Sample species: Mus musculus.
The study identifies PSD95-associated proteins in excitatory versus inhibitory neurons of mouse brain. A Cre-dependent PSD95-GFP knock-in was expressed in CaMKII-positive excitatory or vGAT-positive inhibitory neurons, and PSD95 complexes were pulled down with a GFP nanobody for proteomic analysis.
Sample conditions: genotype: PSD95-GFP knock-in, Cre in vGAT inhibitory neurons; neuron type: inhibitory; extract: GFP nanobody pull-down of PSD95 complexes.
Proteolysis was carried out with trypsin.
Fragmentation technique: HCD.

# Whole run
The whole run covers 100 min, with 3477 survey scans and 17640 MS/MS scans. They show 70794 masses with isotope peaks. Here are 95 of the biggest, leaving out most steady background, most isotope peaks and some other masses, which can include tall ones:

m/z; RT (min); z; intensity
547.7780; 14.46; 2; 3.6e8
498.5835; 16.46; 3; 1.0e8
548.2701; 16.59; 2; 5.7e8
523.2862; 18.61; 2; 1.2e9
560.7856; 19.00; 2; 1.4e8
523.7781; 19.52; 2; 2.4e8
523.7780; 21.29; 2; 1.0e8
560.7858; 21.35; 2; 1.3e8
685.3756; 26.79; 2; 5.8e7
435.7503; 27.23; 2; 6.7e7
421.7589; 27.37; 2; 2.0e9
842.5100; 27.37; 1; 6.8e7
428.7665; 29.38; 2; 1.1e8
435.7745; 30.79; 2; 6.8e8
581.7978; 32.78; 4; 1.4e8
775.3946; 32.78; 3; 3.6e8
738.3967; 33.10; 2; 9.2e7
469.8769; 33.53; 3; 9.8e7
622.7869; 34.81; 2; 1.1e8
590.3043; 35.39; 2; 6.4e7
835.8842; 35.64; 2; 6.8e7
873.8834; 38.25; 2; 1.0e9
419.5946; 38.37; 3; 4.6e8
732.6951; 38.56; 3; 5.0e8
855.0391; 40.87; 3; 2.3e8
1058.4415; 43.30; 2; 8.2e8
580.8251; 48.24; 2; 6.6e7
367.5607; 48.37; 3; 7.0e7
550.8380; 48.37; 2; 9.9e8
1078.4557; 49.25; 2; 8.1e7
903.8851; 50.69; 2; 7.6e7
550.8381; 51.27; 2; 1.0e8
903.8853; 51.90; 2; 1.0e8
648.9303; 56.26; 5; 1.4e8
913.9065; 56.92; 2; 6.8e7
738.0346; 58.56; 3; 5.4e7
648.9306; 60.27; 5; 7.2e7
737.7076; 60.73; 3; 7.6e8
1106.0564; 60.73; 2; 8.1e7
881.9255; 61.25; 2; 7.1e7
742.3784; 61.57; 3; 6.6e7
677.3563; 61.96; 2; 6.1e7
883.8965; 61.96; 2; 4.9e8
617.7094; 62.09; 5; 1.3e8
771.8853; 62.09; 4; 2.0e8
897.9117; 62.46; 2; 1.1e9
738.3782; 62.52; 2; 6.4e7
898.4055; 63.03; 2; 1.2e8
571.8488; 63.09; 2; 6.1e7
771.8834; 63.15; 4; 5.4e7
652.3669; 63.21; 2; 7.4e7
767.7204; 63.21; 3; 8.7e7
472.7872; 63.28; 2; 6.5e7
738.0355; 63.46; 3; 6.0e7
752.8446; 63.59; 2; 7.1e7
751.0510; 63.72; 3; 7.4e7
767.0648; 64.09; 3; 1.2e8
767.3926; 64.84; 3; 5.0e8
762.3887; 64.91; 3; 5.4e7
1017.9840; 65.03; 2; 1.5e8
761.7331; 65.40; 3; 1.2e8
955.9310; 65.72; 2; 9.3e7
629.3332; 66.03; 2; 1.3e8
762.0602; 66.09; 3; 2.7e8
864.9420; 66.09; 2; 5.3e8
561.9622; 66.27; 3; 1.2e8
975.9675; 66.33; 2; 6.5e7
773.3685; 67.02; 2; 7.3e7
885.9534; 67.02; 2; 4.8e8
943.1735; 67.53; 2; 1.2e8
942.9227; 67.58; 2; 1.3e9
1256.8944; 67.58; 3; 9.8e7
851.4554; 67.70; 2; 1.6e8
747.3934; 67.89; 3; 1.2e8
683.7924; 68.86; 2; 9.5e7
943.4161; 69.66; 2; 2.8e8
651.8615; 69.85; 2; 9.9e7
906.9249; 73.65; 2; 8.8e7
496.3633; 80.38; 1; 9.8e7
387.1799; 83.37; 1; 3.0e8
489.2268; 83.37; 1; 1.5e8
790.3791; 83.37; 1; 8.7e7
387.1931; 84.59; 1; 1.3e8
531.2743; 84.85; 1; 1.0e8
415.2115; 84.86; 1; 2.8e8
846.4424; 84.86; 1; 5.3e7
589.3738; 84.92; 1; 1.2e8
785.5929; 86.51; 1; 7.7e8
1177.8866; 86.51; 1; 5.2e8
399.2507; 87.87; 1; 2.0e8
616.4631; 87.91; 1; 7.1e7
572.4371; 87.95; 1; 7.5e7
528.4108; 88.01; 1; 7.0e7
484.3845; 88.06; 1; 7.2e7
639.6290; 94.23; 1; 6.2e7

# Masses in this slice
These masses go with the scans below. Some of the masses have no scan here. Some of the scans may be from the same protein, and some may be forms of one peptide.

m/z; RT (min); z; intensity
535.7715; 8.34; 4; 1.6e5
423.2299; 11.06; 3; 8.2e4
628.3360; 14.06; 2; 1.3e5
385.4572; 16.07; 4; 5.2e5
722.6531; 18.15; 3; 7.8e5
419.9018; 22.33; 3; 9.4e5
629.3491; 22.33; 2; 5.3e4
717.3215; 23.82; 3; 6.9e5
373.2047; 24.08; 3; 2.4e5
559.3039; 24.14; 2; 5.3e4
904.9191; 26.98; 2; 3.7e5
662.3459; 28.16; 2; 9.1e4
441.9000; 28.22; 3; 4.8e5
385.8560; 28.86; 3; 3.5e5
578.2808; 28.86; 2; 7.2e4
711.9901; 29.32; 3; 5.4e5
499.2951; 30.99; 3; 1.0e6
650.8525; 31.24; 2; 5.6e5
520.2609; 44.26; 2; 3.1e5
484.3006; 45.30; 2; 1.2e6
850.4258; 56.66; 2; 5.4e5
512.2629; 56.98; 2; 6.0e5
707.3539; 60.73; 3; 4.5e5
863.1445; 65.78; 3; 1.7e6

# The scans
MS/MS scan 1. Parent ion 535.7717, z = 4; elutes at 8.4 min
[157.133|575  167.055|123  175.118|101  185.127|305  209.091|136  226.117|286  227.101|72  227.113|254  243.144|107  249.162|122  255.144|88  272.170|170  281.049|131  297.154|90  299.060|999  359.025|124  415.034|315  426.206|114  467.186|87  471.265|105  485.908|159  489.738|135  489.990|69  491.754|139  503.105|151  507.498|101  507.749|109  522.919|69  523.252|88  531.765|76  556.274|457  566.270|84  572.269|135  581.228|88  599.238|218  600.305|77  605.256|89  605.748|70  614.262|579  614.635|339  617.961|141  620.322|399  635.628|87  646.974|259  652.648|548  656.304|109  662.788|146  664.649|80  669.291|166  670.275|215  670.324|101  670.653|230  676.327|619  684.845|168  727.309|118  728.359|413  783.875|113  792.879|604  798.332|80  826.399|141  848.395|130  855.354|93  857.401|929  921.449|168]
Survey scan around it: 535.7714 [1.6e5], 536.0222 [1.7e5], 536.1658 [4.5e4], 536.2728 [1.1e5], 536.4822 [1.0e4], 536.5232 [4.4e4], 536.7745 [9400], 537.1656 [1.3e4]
Proposed peptide: LANKEESEKERPEEQAPR
Posterior probability: 99%
Protein: Ryanodine receptor 2 (Ryr2, E9Q401)
Peaks accounted for: {"857.401": "y14 2+", "676.327": "y17 3+", "792.879": "y13 2+", "157.133": "a2", "652.648": "y16 3+", "556.274": "y9 2+", "728.359": "y12 2+", "620.322": "y10 2+", "614.635": "y15 3+", "185.127": "b2", "272.170": "y2", "684.845": "y11 2+", "921.449": "y15 2+", "485.908": "y12 3+", "826.399": "y7", "491.754": "y8 2+", "209.091": "int(PE-H2O)", "489.738": "y16 4+", "848.395": "y14-H2O 2+", "783.875": "y13-H2O 2+", "507.749": "y17 4+ isotope", "243.144": "int(NK)", "471.265": "y4", "507.498": "y17 4+", "175.118": "y1", "297.154": "int(QAP)", "255.144": "y2-NH3", "600.305": "y5", "227.101": "int(PE)", "489.990": "y16 4+ isotope"}

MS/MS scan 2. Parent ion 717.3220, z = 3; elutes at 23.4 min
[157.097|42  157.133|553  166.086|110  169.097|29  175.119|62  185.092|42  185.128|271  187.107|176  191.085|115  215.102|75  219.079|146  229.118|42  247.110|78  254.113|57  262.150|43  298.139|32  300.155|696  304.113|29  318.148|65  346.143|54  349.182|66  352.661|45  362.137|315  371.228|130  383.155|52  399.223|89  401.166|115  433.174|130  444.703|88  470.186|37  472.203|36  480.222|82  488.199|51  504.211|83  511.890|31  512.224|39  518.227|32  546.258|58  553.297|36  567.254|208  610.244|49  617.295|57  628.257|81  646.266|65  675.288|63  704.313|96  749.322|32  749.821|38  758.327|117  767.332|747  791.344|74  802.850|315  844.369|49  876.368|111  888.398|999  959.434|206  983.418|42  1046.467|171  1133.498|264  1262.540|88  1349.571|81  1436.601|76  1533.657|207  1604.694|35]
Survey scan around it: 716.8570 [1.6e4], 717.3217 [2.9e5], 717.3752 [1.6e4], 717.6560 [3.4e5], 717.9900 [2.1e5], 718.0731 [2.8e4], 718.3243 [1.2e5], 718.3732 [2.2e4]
Proposed peptide: AIDVM(+15.99)APSSESSAPSHSMSSR
Posterior probability: 99%
Protein: Isoform 2 of Disks large-associated protein 4 (Dlgap4, B1AZP2-2)
Peaks accounted for: {"767.332": "y15 2+", "300.155": "b3", "157.133": "a2", "802.850": "y16 2+", "362.137": "int(DVM(+15.99))", "185.128": "b2", "1133.498": "y11", "567.254": "y5", "1533.657": "y15", "959.434": "y9", "187.107": "int(DV-CO)", "1046.467": "y10", "219.079": "int(M(+15.99)A)", "371.228": "a4", "433.174": "int(DVM(+15.99)A)", "758.327": "y15-H2O 2+", "401.166": "int(PSSE)", "191.085": "int(M(+15.99)A-CO)", "876.368": "y17 2+", "704.313": "y6", "399.223": "b4", "444.703": "y8 2+", "480.222": "y4", "1349.571": "y13", "247.110": "int(VM(+15.99))", "1436.601": "y14", "215.102": "int(DV)", "791.344": "y7", "349.182": "y3", "318.148": "int(VM(+15.99)A)", "675.288": "y13 2+", "175.119": "y1", "546.258": "b5", "617.295": "b6", "488.199": "int(PSSES)", "844.369": "y17-CH4SO 2+", "352.661": "y6 2+", "262.150": "y2", "983.418": "y19 2+", "157.097": "int(PS-CO)", "185.092": "int(PS)", "229.118": "int(ID)", "553.297": "b6-CH4SO", "1604.694": "y16", "169.097": "int(AP)", "304.113": "int(SSE)"}

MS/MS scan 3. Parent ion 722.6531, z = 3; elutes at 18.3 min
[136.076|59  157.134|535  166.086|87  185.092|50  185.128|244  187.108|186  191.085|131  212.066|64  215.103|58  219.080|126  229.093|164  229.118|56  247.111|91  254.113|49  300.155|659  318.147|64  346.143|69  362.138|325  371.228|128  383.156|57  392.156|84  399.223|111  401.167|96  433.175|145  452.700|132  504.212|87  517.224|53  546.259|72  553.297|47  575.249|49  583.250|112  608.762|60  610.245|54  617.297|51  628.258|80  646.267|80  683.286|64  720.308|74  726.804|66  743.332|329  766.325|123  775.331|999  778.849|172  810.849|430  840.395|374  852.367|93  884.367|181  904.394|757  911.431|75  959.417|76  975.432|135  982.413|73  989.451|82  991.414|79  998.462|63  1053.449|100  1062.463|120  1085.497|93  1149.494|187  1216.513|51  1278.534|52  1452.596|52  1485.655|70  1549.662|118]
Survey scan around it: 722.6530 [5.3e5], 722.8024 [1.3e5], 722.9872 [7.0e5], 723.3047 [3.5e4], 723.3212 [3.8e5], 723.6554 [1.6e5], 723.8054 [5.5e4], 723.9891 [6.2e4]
Compared with scan 2, the neutral mass is about 15.99 Da heavier. The peaks in common include that scan's b2, b3, b4, b5 and b6. Shifted by that mass, divided by the ion's charge: that scan's y5 to 583.250, y6 to 720.308, y8 2+ to 452.700, y9 to 975.432, y10 to 1062.463.
Proposed peptide: AIDVM(+15.99)APSSESSAPSHSM(+15.99)SSR
Posterior probability: 99%
Protein: Isoform 2 of Disks large-associated protein 4 (Dlgap4, B1AZP2-2)
Peaks accounted for: {"775.331": "y15 2+", "904.394": "y8", "300.155": "b3", "157.134": "a2", "810.849": "y16 2+", "840.395": "y8-CH4SO", "743.332": "y15-CH4SO 2+", "362.138": "int(DVM(+15.99))", "185.128": "b2", "1149.494": "y11", "187.108": "int(DV-CO)", "884.367": "y17 2+", "778.849": "y16-CH4SO 2+", "433.175": "int(DVM(+15.99)A)", "975.432": "y9", "452.700": "y8 2+", "191.085": "int(M(+15.99)A-CO)", "371.228": "a4", "219.080": "int(M(+15.99)A)", "766.325": "y15-H2O 2+", "1062.463": "y10", "1549.662": "y15", "583.250": "y5", "399.223": "b4", "401.167": "int(PSSE)", "1085.497": "y11-CH4SO", "852.367": "y17-CH4SO 2+", "247.111": "int(VM(+15.99))", "991.414": "y19 2+", "959.417": "y19-CH4SO 2+", "911.431": "y9-CH4SO", "720.308": "y6", "982.413": "y19-H2O 2+", "546.259": "b5", "1485.655": "y15-CH4SO", "726.804": "y14 2+", "683.286": "y13 2+", "318.147": "int(VM(+15.99)A)", "998.462": "y10-CH4SO", "215.103": "int(DV)", "229.118": "int(ID)", "1278.534": "y12", "1452.596": "y14", "617.297": "b6", "185.092": "int(PS)", "575.249": "y11 2+", "553.297": "b6-CH4SO"}

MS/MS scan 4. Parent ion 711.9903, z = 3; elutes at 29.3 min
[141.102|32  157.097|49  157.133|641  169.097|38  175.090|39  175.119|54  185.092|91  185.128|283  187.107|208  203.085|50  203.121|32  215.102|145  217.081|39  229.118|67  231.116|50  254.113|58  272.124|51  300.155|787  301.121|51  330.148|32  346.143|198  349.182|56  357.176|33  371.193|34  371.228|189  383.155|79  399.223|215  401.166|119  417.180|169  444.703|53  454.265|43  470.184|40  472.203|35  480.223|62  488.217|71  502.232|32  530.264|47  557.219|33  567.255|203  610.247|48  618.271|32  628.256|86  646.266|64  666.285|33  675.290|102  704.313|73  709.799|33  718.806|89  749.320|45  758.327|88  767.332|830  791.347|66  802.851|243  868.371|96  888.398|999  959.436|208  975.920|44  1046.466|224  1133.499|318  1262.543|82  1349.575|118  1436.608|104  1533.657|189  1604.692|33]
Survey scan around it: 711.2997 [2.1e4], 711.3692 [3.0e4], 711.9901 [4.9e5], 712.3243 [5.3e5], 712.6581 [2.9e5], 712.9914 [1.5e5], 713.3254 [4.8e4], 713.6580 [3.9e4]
Relative to scan 2, the neutral mass is about 16.00 Da lighter. Shared peaks include scan 2's y11, y13, y13 2+, y14, y15, y15 2+, y16 and y16 2+. Moved by the same mass, divided by the ion's charge: scan 2's b5 to 530.264, y17 2+ to 868.371.
Proposed peptide: AIDVMAPSSESSAPSHSMSSR
Posterior probability: 99%
Protein: Isoform 2 of Disks large-associated protein 4 (Dlgap4, B1AZP2-2)
Peaks accounted for: {"888.398": "y8", "767.332": "y15 2+", "300.155": "b3", "157.133": "a2", "1133.499": "y11", "185.128": "b2", "802.851": "y16 2+", "1046.466": "y10", "399.223": "b4", "187.107": "int(DV-CO)", "959.436": "y9", "567.255": "y5", "346.143": "int(DVM)", "1533.657": "y15", "371.228": "a4", "417.180": "int(DVMA)", "215.102": "int(DV)", "401.166": "int(PSSE)", "1349.575": "y13", "1436.608": "y14", "675.290": "y13 2+", "868.371": "y17 2+", "185.092": "int(PS)", "718.806": "y14 2+", "758.327": "y15-H2O 2+", "1262.543": "y12", "704.313": "y6", "229.118": "int(ID)", "791.347": "y7", "480.223": "y4", "254.113": "int(PSS-H2O)", "349.182": "y3", "175.119": "y1", "444.703": "y8 2+", "272.124": "int(PSS)", "231.116": "int(VM)", "203.085": "int(MA)", "157.097": "int(PS-CO)", "530.264": "b5", "217.081": "int(SE)", "175.090": "int(MA-CO)", "169.097": "int(AP)", "1604.692": "y16", "666.285": "y13-H2O 2+", "709.799": "y14-H2O 2+", "203.121": "int(VM-CO)", "141.102": "int(AP-CO)"}

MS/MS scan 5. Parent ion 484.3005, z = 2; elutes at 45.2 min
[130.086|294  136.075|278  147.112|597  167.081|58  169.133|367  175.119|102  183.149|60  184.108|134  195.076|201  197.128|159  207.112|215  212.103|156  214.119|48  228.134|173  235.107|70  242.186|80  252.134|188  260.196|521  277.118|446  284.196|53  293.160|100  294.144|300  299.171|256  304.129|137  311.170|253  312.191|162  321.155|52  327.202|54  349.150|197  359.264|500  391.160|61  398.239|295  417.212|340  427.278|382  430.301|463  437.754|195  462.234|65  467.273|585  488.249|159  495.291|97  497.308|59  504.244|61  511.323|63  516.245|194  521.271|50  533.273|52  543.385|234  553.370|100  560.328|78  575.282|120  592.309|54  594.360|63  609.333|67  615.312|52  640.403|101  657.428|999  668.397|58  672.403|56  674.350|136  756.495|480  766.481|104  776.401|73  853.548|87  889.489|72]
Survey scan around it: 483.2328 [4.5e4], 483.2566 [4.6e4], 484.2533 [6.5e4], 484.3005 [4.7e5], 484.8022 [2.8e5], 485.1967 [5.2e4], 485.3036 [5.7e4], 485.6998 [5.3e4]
Proposed peptide: NPVNLAVLK
Posterior probability: 99%
Protein: a variant or close relative of Glutamate receptor 1 (Gria1, P23818)
Peaks accounted for: {"657.428": "y6", "147.112": "y1", "260.196": "y2", "359.264": "y3", "756.495": "y7", "430.301": "y4", "427.278": "y8 2+", "169.133": "int(PV-CO)", "294.144": "b3-NH3", "398.239": "int(VNLA)", "130.086": "y1-NH3", "299.171": "int(NLA)", "311.170": "b3", "543.385": "y5", "195.076": "b2-NH3", "228.134": "int(NL)", "197.128": "int(PV)", "212.103": "b2", "184.108": "a2", "640.403": "y6-NH3", "293.160": "b3-H2O", "495.291": "int(PVNLA)", "853.548": "y8", "242.186": "y2-H2O", "609.333": "b6", "594.360": "int(PVNLAV)", "592.309": "b6-NH3", "327.202": "int(VNL)", "284.196": "int(LAV)", "521.271": "b5-NH3", "214.119": "int(VN)"}

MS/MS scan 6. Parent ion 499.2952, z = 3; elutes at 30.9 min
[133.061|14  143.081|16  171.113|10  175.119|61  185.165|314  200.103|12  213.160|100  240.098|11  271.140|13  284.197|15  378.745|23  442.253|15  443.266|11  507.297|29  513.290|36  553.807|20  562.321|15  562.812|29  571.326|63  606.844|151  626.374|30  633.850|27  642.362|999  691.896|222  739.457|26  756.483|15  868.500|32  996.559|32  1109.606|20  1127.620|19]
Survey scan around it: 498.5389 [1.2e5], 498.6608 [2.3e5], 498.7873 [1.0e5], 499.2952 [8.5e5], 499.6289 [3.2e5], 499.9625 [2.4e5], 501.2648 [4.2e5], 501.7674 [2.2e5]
Proposed peptide: IVAAQQELLAQRR
Posterior probability: 99%
Protein: IQ motif and Sec7 domain 1 (Iqsec1, A0A1D5RM83)
Peaks accounted for: {"642.362": "y11 2+", "185.165": "a2", "691.896": "y12 2+", "606.844": "y10 2+", "213.160": "b2", "571.326": "y9 2+", "175.119": "y1", "513.290": "y4-NH3", "996.559": "y8-NH3", "868.500": "y7-NH3", "626.374": "y5-NH3", "507.297": "y8 2+", "562.812": "y9-NH3 2+", "633.850": "y11-NH3 2+", "739.457": "y6-NH3", "378.745": "y6 2+", "143.081": "int(AA)", "284.197": "b3", "756.483": "y6", "562.321": "y9-H2O 2+", "442.253": "y3-NH3", "271.140": "int(AAQ)", "200.103": "int(AQ)", "443.266": "y7 2+", "171.113": "int(VA)"}

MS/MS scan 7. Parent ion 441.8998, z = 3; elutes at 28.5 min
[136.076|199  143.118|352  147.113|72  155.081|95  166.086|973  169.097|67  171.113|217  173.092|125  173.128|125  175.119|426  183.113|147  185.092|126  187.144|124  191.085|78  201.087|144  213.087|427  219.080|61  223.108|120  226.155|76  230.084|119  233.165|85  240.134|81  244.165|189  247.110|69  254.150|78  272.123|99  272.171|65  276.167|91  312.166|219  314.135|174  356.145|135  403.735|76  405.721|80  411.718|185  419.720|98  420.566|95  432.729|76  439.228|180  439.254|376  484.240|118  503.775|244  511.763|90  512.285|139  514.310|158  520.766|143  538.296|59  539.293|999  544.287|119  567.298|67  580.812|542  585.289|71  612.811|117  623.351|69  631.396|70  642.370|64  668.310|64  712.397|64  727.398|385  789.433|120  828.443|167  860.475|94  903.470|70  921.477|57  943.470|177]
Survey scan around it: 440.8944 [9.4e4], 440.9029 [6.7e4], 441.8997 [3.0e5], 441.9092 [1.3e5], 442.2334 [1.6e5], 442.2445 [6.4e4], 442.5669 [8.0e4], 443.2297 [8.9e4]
Proposed peptide: VM(+15.99)AEAFQSLRR
Posterior probability: 99%
Protein: Glutamate receptor 1 (Gria1, P23818)
Peaks accounted for: {"539.293": "y9 2+", "580.812": "y10-CH4SO 2+", "175.119": "y1", "439.254": "y7 2+", "503.775": "y8 2+", "514.310": "y4-NH3", "183.113": "b2-CH4SO", "789.433": "y6-NH3", "612.811": "y10 2+", "272.123": "int(AEA)", "420.566": "parent-CH4SO 3+", "860.475": "y7-NH3", "254.150": "b3-CH4SO", "403.735": "y6 2+", "247.110": "b2", "642.370": "y5-NH3"}

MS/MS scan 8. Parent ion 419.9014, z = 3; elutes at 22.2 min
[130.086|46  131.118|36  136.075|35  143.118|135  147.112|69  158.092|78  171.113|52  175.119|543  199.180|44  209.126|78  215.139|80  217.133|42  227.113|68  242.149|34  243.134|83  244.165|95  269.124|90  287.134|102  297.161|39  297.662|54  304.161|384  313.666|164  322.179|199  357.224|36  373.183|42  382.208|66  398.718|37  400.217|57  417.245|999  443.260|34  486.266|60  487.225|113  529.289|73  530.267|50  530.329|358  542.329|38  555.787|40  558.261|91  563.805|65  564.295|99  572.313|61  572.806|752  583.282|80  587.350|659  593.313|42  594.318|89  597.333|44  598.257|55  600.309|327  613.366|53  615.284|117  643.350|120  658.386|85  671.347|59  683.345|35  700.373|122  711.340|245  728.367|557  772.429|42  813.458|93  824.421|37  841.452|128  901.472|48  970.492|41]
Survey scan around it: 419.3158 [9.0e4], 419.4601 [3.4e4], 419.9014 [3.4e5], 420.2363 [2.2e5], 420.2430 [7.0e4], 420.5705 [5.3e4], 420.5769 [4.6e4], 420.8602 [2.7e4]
Proposed peptide: LSRENAGLLER
Posterior probability: 99%
Protein: IQ motif and Sec7 domain 1 (Iqsec1, A0A1D5RM83)
Peaks accounted for: {"417.245": "y3", "572.806": "y10 2+", "587.350": "y5", "728.367": "b7", "175.119": "y1", "304.161": "y2", "530.329": "y4", "600.309": "b5", "711.340": "b7-NH3", "143.118": "int(GL-CO)", "841.452": "b8", "700.373": "a7", "643.350": "a6", "487.225": "int(SREN)", "287.134": "y2-NH3", "564.295": "y10-NH3 2+", "813.458": "a8", "658.386": "y6", "243.134": "int(LE)", "215.139": "int(LE-CO)", "583.282": "b5-NH3", "209.126": "y3 2+", "158.092": "y1-NH3", "529.289": "y9 2+", "382.208": "y10 3+", "563.805": "y10-H2O 2+", "572.313": "a5", "486.266": "b4", "671.347": "b6", "400.217": "y3-NH3", "171.113": "int(GL)", "901.472": "y8", "772.429": "y7", "373.183": "int(SRE)", "824.421": "b8-NH3", "357.224": "b3", "242.149": "int(AGL)"}

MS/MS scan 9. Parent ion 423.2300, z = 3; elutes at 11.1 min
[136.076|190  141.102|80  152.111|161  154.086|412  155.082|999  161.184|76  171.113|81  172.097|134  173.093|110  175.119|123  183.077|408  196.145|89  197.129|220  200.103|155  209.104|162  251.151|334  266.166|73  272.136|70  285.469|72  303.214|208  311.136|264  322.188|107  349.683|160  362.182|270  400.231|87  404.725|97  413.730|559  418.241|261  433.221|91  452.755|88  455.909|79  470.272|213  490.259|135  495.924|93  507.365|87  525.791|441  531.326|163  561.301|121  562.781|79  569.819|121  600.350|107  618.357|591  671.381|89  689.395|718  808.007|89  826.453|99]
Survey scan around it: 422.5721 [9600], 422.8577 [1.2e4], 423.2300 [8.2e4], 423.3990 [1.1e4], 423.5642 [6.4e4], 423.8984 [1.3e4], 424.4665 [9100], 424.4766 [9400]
Proposed peptide: EAQLHASLDRK
Posterior probability: 99%
Protein: Coiled-coil domain-containing protein 177 (Ccdc177, Q3UHB8)
Peaks accounted for: {"689.395": "y6", "618.357": "y5", "413.730": "y7 2+", "525.791": "y9-NH3 2+", "183.077": "b2-H2O", "251.151": "int(LH)", "311.136": "b3-H2O", "418.241": "y3", "470.272": "y8 2+", "303.214": "y2", "531.326": "y4", "209.104": "int(HA)", "152.111": "y2 2+", "200.103": "int(AQ)", "569.819": "y10 2+", "561.301": "y10-NH3 2+", "173.093": "a2", "322.188": "int(LHA)", "600.350": "y5-H2O", "826.453": "y7", "404.725": "y7-H2O 2+", "671.381": "y6-H2O", "400.231": "y3-H2O", "266.166": "y4 2+", "272.136": "int(DR)"}

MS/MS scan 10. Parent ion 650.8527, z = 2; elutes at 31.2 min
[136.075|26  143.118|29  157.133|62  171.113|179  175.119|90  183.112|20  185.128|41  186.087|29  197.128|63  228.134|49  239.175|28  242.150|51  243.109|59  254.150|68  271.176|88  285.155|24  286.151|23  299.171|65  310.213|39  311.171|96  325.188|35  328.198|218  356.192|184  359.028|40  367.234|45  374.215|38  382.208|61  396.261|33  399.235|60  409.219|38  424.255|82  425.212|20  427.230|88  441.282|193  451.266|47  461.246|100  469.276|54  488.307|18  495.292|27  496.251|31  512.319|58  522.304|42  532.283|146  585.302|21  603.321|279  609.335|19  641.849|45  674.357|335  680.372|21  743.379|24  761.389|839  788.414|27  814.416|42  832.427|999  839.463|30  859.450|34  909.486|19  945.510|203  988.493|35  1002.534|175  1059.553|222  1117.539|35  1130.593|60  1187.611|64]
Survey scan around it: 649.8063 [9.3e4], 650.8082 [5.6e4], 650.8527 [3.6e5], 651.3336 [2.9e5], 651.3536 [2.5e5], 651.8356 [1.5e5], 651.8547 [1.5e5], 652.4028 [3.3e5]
Proposed peptide: LGAGGLASAAASAQR
Posterior probability: 99%
Protein: Proline-rich transmembrane protein 1 (Prrt1, O35449)
Peaks accounted for: {"832.427": "y9", "761.389": "y8", "674.357": "y7", "603.321": "y6", "1059.553": "y12", "328.198": "a5", "945.510": "y10", "441.282": "a6", "356.192": "b5", "171.113": "b2", "1002.534": "y11", "532.283": "y5", "461.246": "y4", "175.119": "y1", "271.176": "a4", "299.171": "b4", "1187.611": "y14", "157.133": "int(LA-CO)", "1130.593": "y13", "243.109": "int(GAGG)", "469.276": "b6", "242.150": "b3", "228.134": "int(GGL)", "451.266": "b6-H2O", "641.849": "parent-H2O 2+", "814.416": "y9-H2O", "522.304": "b7-H2O", "185.128": "int(LA)", "374.215": "y3", "186.087": "int(GAG)", "143.118": "a2", "743.379": "y8-H2O", "286.151": "y2-NH3", "680.372": "b9-H2O", "909.486": "b12-H2O", "609.335": "b8-H2O"}

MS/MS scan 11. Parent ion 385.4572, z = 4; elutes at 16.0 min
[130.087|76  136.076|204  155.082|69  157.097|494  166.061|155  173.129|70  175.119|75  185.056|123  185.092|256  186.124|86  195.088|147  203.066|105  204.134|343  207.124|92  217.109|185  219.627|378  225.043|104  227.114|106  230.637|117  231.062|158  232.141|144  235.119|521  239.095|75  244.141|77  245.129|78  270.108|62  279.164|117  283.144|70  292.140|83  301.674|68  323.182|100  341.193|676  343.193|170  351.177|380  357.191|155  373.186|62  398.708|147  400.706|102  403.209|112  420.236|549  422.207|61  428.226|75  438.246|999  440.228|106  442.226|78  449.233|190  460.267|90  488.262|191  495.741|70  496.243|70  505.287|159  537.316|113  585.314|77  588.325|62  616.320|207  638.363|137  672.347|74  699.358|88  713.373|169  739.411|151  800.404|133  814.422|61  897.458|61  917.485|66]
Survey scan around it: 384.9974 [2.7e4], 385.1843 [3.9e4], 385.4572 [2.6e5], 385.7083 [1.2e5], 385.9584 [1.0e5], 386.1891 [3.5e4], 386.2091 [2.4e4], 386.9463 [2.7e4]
Proposed peptide: SPSRPFQTTVPHGK
Posterior probability: 99%
Protein: Syntaxin-binding protein 5-like (Stxbp5l, Q5DQR4)
Peaks accounted for: {"438.246": "y4", "341.193": "y3", "420.236": "y4-H2O", "157.097": "a2", "219.627": "y4 2+", "204.134": "y2", "185.092": "b2", "488.262": "int(SRPF)", "713.373": "int(PSRPFQ)", "739.411": "y7", "638.363": "y6", "800.404": "b7", "537.316": "y5", "400.706": "b7 2+", "323.182": "y3-H2O", "186.124": "y2-H2O", "292.140": "int(PHG)", "442.226": "b8-H2O 2+", "585.314": "int(PSRPF)", "130.087": "y1-NH3", "428.226": "b4", "672.347": "b6", "373.186": "int(PFQ)"}

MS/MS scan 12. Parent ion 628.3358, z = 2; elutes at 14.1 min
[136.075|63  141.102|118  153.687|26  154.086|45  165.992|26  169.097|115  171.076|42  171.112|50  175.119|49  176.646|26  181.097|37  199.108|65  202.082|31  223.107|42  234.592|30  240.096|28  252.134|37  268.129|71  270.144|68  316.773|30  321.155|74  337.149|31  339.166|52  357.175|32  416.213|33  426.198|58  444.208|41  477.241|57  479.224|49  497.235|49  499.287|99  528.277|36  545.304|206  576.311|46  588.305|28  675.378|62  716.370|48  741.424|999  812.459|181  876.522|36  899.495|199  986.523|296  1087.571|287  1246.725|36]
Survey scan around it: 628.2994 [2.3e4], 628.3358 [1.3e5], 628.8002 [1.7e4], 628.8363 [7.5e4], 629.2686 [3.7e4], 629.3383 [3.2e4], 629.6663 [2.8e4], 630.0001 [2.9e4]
Proposed peptide: APTSSAPVPATTR
Posterior probability: 99%
Protein: Dendrin (Ddn, Q80TS7)
Peaks accounted for: {"741.424": "y7", "986.523": "y10", "1087.571": "y11", "545.304": "y5", "899.495": "y9", "812.459": "y8", "141.102": "a2", "169.097": "b2", "270.144": "b3", "199.108": "int(PT)", "426.198": "b5-H2O", "339.166": "b4-H2O", "171.112": "int(PT-CO)", "497.235": "b6-H2O", "175.119": "y1", "444.208": "b5", "181.097": "int(PT-H2O)", "252.134": "b3-H2O", "528.277": "y5-NH3", "416.213": "a5", "357.175": "b4"}

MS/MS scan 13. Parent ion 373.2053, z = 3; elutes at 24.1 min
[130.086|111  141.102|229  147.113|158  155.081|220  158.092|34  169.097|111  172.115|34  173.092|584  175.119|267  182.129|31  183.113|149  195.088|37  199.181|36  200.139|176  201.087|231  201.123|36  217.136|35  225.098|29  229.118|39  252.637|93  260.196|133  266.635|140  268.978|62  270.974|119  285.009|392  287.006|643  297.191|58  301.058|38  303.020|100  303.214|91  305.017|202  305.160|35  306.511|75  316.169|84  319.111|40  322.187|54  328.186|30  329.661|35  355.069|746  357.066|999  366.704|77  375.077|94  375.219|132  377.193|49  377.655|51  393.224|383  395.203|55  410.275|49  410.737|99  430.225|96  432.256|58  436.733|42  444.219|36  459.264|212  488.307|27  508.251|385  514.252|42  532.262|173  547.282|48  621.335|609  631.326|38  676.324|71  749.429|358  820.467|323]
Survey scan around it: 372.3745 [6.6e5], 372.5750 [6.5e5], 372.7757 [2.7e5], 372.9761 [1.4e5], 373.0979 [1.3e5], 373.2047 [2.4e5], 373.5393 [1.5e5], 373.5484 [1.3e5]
Proposed peptide: AEPAKIDAFR
Posterior probability: 99%
Protein: Phosphoglycerate kinase 1 (Pgk1, P09411)
Peaks accounted for: {"621.335": "y5", "173.092": "a2", "508.251": "y4", "393.224": "y3", "749.429": "y6", "820.467": "y7", "175.119": "y1", "201.087": "b2", "459.264": "y8 2+", "375.219": "y6 2+", "410.737": "y7 2+", "366.704": "y6-NH3 2+", "306.511": "y8 3+", "297.191": "int(PAK)", "322.187": "y2", "410.275": "int(PAKI)", "305.160": "y2-NH3", "158.092": "y1-NH3"}

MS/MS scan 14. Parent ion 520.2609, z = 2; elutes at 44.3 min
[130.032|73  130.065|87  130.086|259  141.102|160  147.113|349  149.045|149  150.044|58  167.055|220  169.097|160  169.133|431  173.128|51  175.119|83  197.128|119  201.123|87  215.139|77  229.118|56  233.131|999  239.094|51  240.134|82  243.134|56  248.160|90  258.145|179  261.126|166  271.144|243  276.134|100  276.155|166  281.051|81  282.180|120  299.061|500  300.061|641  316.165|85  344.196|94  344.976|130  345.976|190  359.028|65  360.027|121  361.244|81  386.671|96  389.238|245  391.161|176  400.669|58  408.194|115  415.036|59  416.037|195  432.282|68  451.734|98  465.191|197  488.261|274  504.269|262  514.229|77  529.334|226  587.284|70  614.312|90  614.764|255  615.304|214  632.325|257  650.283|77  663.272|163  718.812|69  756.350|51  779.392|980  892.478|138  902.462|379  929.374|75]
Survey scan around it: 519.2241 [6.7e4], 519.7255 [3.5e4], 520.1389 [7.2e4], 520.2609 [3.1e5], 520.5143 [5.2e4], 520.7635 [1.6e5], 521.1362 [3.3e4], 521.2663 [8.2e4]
Proposed peptide: M(+15.99)LFQDLEK
Posterior probability: 99%
Protein: Glutamate receptor 1 (Gria1, P23818)
Peaks accounted for: {"233.131": "a2", "779.392": "y6", "147.113": "y1", "488.261": "parent-CH4SO 2+", "504.269": "y4", "130.086": "y1-NH3", "632.325": "y5", "389.238": "y3", "615.304": "y5-NH3", "258.145": "y2-H2O", "391.161": "int(FQD)", "276.155": "y2", "261.126": "b2", "892.478": "y7", "197.128": "b2-CH4SO", "408.194": "b3", "344.196": "b3-CH4SO", "614.312": "y5-H2O", "587.284": "b5-CH4SO"}

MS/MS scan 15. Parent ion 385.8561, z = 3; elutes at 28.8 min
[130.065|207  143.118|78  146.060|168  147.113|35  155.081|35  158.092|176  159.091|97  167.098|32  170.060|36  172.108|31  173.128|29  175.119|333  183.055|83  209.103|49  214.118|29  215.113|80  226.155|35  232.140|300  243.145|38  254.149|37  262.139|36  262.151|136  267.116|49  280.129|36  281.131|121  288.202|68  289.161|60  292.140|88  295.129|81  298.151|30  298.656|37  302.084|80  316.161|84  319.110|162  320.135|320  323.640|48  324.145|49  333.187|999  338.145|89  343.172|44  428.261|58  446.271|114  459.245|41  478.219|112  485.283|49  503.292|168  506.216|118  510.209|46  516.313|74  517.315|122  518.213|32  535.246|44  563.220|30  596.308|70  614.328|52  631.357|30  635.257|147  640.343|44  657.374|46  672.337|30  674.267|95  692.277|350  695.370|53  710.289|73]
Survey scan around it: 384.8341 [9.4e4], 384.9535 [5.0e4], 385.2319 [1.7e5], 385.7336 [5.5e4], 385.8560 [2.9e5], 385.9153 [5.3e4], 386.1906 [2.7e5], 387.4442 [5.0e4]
Proposed peptide: EAHWEGLTGR
Posterior probability: 99%
Protein: Glutamate receptor ionotropic, kainate 2 (Grik2, P39087)
Peaks accounted for: {"333.187": "y3", "692.277": "b6-H2O", "175.119": "y1", "320.135": "b3-H2O", "232.140": "y2", "158.092": "y1-NH3", "503.292": "y5", "635.257": "b5-H2O", "506.216": "b4-H2O", "446.271": "y4", "159.091": "immonium W", "338.145": "b3", "316.161": "y3-NH3", "215.113": "y2-NH3", "710.289": "b6", "428.261": "y4-H2O", "614.328": "y6-H2O", "324.145": "int(HW)", "485.283": "y5-H2O", "209.103": "int(AH)", "510.209": "int(HWEG)", "243.145": "y5-H2O 2+", "167.098": "y3 2+"}

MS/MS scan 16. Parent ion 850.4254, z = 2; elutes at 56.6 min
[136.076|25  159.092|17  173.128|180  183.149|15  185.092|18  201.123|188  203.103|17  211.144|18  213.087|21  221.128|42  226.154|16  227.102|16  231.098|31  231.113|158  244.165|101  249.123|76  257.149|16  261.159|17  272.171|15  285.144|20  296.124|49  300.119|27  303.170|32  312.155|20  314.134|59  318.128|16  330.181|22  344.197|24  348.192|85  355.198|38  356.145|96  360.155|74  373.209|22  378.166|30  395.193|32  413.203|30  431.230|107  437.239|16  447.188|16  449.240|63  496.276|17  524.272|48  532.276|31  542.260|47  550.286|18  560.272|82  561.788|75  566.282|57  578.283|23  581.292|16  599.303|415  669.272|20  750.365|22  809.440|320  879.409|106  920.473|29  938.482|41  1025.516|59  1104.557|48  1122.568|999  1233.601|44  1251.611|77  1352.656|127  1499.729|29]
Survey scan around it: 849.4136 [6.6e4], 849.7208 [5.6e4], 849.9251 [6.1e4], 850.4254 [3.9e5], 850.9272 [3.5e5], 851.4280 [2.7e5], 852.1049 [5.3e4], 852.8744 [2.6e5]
Proposed peptide: SLFTEPSEPLPEEPK
Posterior probability: 99%
Protein: Probable proton-coupled zinc antiporter SLC30A3 (Slc30a3, P97441)
Peaks accounted for: {"1122.568": "y10", "599.303": "y5", "809.440": "y7", "201.123": "b2", "173.128": "a2", "231.113": "int(FT-H2O)", "1352.656": "y12", "431.230": "b4-H2O", "244.165": "y2", "356.145": "int(PEE)", "348.192": "b3", "560.272": "b5-H2O", "1251.611": "y11", "249.123": "int(FT)", "561.788": "y10 2+", "360.155": "int(FTE-H2O)", "449.240": "b4", "314.134": "int(EPS)", "1025.516": "y9", "566.282": "int(PLPEE)", "296.124": "int(EPS-H2O)", "524.272": "int(PSEPL)", "1104.557": "y10-H2O", "1233.601": "y11-H2O", "221.128": "int(FT-CO)", "938.482": "y8", "355.198": "y3-H2O", "231.098": "int(TE)", "378.166": "int(FTE)", "1499.729": "y13", "920.473": "y8-H2O", "578.283": "b5", "330.181": "b3-H2O", "750.365": "y13 2+", "373.209": "y3", "213.087": "int(TE-H2O)", "550.286": "a5", "185.092": "int(PS)", "211.144": "int(PL)", "203.103": "int(TE-CO)", "261.159": "int(LF)", "227.102": "int(EP)", "437.239": "int(EPLP)", "226.154": "y2-H2O", "581.292": "y5-H2O", "183.149": "int(PL-CO)"}

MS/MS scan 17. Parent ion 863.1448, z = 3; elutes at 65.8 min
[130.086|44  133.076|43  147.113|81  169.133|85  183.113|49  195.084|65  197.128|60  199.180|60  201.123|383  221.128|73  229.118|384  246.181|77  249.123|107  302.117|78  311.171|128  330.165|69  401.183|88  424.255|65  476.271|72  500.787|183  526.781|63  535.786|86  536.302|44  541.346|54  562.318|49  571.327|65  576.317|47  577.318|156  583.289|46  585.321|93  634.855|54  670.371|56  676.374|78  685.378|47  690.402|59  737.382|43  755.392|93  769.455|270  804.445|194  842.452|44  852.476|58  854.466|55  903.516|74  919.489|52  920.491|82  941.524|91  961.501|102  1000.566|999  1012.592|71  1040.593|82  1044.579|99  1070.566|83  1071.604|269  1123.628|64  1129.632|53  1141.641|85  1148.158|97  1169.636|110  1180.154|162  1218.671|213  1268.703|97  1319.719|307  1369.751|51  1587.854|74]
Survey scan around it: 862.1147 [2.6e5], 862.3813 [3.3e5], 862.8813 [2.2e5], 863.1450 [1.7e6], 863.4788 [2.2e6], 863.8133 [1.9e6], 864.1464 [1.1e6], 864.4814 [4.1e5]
Proposed peptide: VETGILRPGM(+15.99)VVTFAPVNITTEVK
Posterior probability: 98%
Protein: Elongation factor 1-alpha 2 (Eef1a2, P62631)
Peaks accounted for: {"1000.566": "y9", "229.118": "b2", "201.123": "a2", "1319.719": "y12", "769.455": "b7", "1071.604": "y10", "1218.671": "y11", "804.445": "y7", "500.787": "y9 2+", "1180.154": "y22 2+", "577.318": "y5", "311.171": "int(PVN)", "1169.636": "b11", "249.123": "int(TF)", "1044.579": "y19 2+", "1268.703": "b12", "1148.158": "y22-CH4SO 2+", "585.321": "b11 2+", "401.183": "int(PGM(+15.99)V)", "535.786": "b10 2+", "169.133": "int(PV-CO)", "1141.641": "a11", "1070.566": "b10", "147.113": "y1", "676.374": "b13-H2O 2+", "302.117": "int(PGM(+15.99))", "246.181": "y2", "1587.854": "b15", "903.516": "y8", "221.128": "int(TF-CO)", "476.271": "y4", "330.165": "b3", "424.255": "int(PVNI)", "526.781": "b10-H2O 2+", "197.128": "int(PV)", "690.402": "y6", "634.855": "b12 2+", "1129.632": "y21 2+", "1369.751": "b13", "576.317": "b11-H2O 2+", "685.378": "b13 2+", "130.086": "y1-NH3", "536.302": "y10 2+"}

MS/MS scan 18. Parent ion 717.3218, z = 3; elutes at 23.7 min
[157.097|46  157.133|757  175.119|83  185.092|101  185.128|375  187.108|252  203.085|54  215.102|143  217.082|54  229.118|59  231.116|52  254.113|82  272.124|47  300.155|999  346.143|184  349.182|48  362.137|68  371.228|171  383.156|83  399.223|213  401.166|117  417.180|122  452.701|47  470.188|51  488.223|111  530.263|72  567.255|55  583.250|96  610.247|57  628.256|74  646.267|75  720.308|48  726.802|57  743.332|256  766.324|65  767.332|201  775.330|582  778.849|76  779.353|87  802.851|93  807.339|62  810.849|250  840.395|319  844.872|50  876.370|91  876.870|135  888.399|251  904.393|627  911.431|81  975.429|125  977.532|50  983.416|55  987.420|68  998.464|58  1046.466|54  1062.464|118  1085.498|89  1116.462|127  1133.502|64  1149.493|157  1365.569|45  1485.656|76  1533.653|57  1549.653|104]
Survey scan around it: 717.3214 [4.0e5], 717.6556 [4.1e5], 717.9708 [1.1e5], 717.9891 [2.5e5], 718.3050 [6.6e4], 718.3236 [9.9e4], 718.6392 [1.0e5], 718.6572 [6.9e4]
Same precursor as scan 2 and at about the same time. A modification may sit on another residue here, which would move the fragments between the two sites. The peaks in common include scan 2's b2, b3, b4, y1, y3, y17 2+ and y19 2+.
Proposed peptide: AIDVMAPSSESSAPSHSM(+15.99)SSR
Posterior probability: 99%
Protein: Isoform 2 of Disks large-associated protein 4 (Dlgap4, B1AZP2-2)
Peaks accounted for: {"300.155": "b3", "157.133": "a2", "904.393": "y8", "775.330": "y15 2+", "185.128": "b2", "840.395": "y8-CH4SO", "743.332": "y15-CH4SO 2+", "187.108": "int(DV-CO)", "810.849": "y16 2+", "399.223": "b4", "346.143": "int(DVM)", "371.228": "a4", "1149.493": "y11", "215.102": "int(DV)", "876.870": "y17 2+ isotope", "975.429": "y9", "417.180": "int(DVMA)", "1062.464": "y10", "401.166": "int(PSSE)", "488.223": "y9 2+", "1549.653": "y15", "185.092": "int(PS)", "583.250": "y5", "876.370": "y17 2+", "1085.498": "y11-CH4SO", "779.353": "y16-CH4SO 2+ isotope", "175.119": "y1", "254.113": "int(PSS-H2O)", "911.431": "y9-CH4SO", "1485.656": "y15-CH4SO", "778.849": "y16-CH4SO 2+", "530.263": "b5", "766.324": "y15-H2O 2+", "807.339": "y7", "229.118": "int(ID)", "998.464": "y10-CH4SO", "726.802": "y14 2+", "983.416": "y19 2+", "203.085": "int(MA)", "217.082": "int(SE)", "231.116": "int(VM)", "720.308": "y6", "349.182": "y3", "452.701": "y8 2+", "272.124": "int(PSS)", "157.097": "int(PS-CO)", "1365.569": "y13"}

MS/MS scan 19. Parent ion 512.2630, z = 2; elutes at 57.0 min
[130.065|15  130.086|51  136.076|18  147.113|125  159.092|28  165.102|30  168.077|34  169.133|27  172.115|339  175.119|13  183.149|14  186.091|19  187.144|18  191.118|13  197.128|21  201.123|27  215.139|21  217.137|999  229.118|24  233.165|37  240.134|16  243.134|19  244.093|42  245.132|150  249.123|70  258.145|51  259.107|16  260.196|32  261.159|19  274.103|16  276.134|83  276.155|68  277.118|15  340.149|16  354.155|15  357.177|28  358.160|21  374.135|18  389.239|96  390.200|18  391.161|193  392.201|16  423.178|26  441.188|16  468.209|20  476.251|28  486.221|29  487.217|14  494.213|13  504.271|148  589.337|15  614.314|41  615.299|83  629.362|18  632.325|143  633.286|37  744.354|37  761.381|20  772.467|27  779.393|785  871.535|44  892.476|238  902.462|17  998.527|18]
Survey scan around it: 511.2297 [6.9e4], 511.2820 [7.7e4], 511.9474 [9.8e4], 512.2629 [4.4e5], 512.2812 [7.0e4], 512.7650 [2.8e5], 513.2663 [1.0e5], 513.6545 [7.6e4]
Compared with scan 14, the neutral mass is about 16.00 Da lighter. Shared peaks include scan 14's y1, y2, y3, y4, y5, y6 and y7. Moved by the same mass: scan 14's b2 to 245.132, b3 to 392.201.
Proposed peptide: MLFQDLEK
Posterior probability: 99%
Protein: Glutamate receptor 1 (Gria1, P23818)
Peaks accounted for: {"217.137": "a2", "779.393": "y6", "892.476": "y7", "391.161": "int(FQD)", "245.132": "b2", "504.271": "y4", "632.325": "y5", "147.113": "y1", "389.239": "y3", "276.134": "int(FQ)", "615.299": "y5-NH3", "276.155": "y2", "130.086": "y1-NH3", "258.145": "y2-H2O", "244.093": "int(QD)", "614.314": "y5-H2O", "233.165": "int(LF-CO)", "486.221": "int(QDLE)", "357.177": "int(QDL)", "201.123": "int(DL-CO)", "229.118": "int(DL)", "358.160": "int(DLE)", "215.139": "int(LE-CO)", "761.381": "y6-H2O", "261.159": "int(LF)", "243.134": "int(LE)", "390.200": "y6 2+", "340.149": "int(DLE-H2O)", "392.201": "b3"}

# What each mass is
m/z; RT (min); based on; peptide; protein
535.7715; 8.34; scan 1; LANKEESEKERPEEQAPR; Ryr2
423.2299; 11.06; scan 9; EAQLHASLDRK; Ccdc177
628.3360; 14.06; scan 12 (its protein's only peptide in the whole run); APTSSAPVPATTR; Ddn (rests on one peptide)
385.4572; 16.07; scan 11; SPSRPFQTTVPHGK; Stxbp5l
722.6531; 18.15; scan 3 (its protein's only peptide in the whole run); AIDVM(+15.99)APSSESSAPSHSM(+15.99)SSR; Dlgap4 (rests on one peptide)
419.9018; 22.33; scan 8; LSRENAGLLER; Iqsec1
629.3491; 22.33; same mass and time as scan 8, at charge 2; LSRENAGLLER; Iqsec1
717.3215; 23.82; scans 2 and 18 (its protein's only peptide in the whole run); AIDVM(+15.99)APSSESSAPSHSMSSR; Dlgap4 (rests on one peptide)
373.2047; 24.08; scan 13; AEPAKIDAFR; Pgk1
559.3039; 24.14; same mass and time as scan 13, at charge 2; AEPAKIDAFR; Pgk1
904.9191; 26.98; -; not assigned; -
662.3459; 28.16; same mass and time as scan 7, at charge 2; VM(+15.99)AEAFQSLRR; Gria1
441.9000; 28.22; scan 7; VM(+15.99)AEAFQSLRR; Gria1
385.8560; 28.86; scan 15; EAHWEGLTGR; Grik2
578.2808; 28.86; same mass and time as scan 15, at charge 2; EAHWEGLTGR; Grik2
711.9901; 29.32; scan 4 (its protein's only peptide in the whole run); AIDVMAPSSESSAPSHSMSSR; Dlgap4 (rests on one peptide)
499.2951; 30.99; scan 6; IVAAQQELLAQRR; Iqsec1
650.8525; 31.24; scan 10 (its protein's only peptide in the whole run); LGAGGLASAAASAQR; Prrt1 (rests on one peptide)
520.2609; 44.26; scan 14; M(+15.99)LFQDLEK; Gria1
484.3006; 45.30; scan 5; NPVNLAVLK; a variant or close relative of Gria1
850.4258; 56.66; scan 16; SLFTEPSEPLPEEPK; Slc30a3
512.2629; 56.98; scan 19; MLFQDLEK; Gria1
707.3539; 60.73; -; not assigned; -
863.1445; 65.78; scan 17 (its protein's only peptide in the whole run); VETGILRPGM(+15.99)VVTFAPVNITTEVK; Eef1a2 (rests on one peptide)

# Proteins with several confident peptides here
- Scans 5, 7, 14 and 19: 3 peptides of Glutamate receptor 1 (Gria1, P23818) or of its close relatives.
- Scans 6 and 8: 2 peptides of IQ motif and Sec7 domain 1 (Iqsec1, A0A1D5RM83). These scans cover residues 21-33 and 46-56 of its 1051 residues.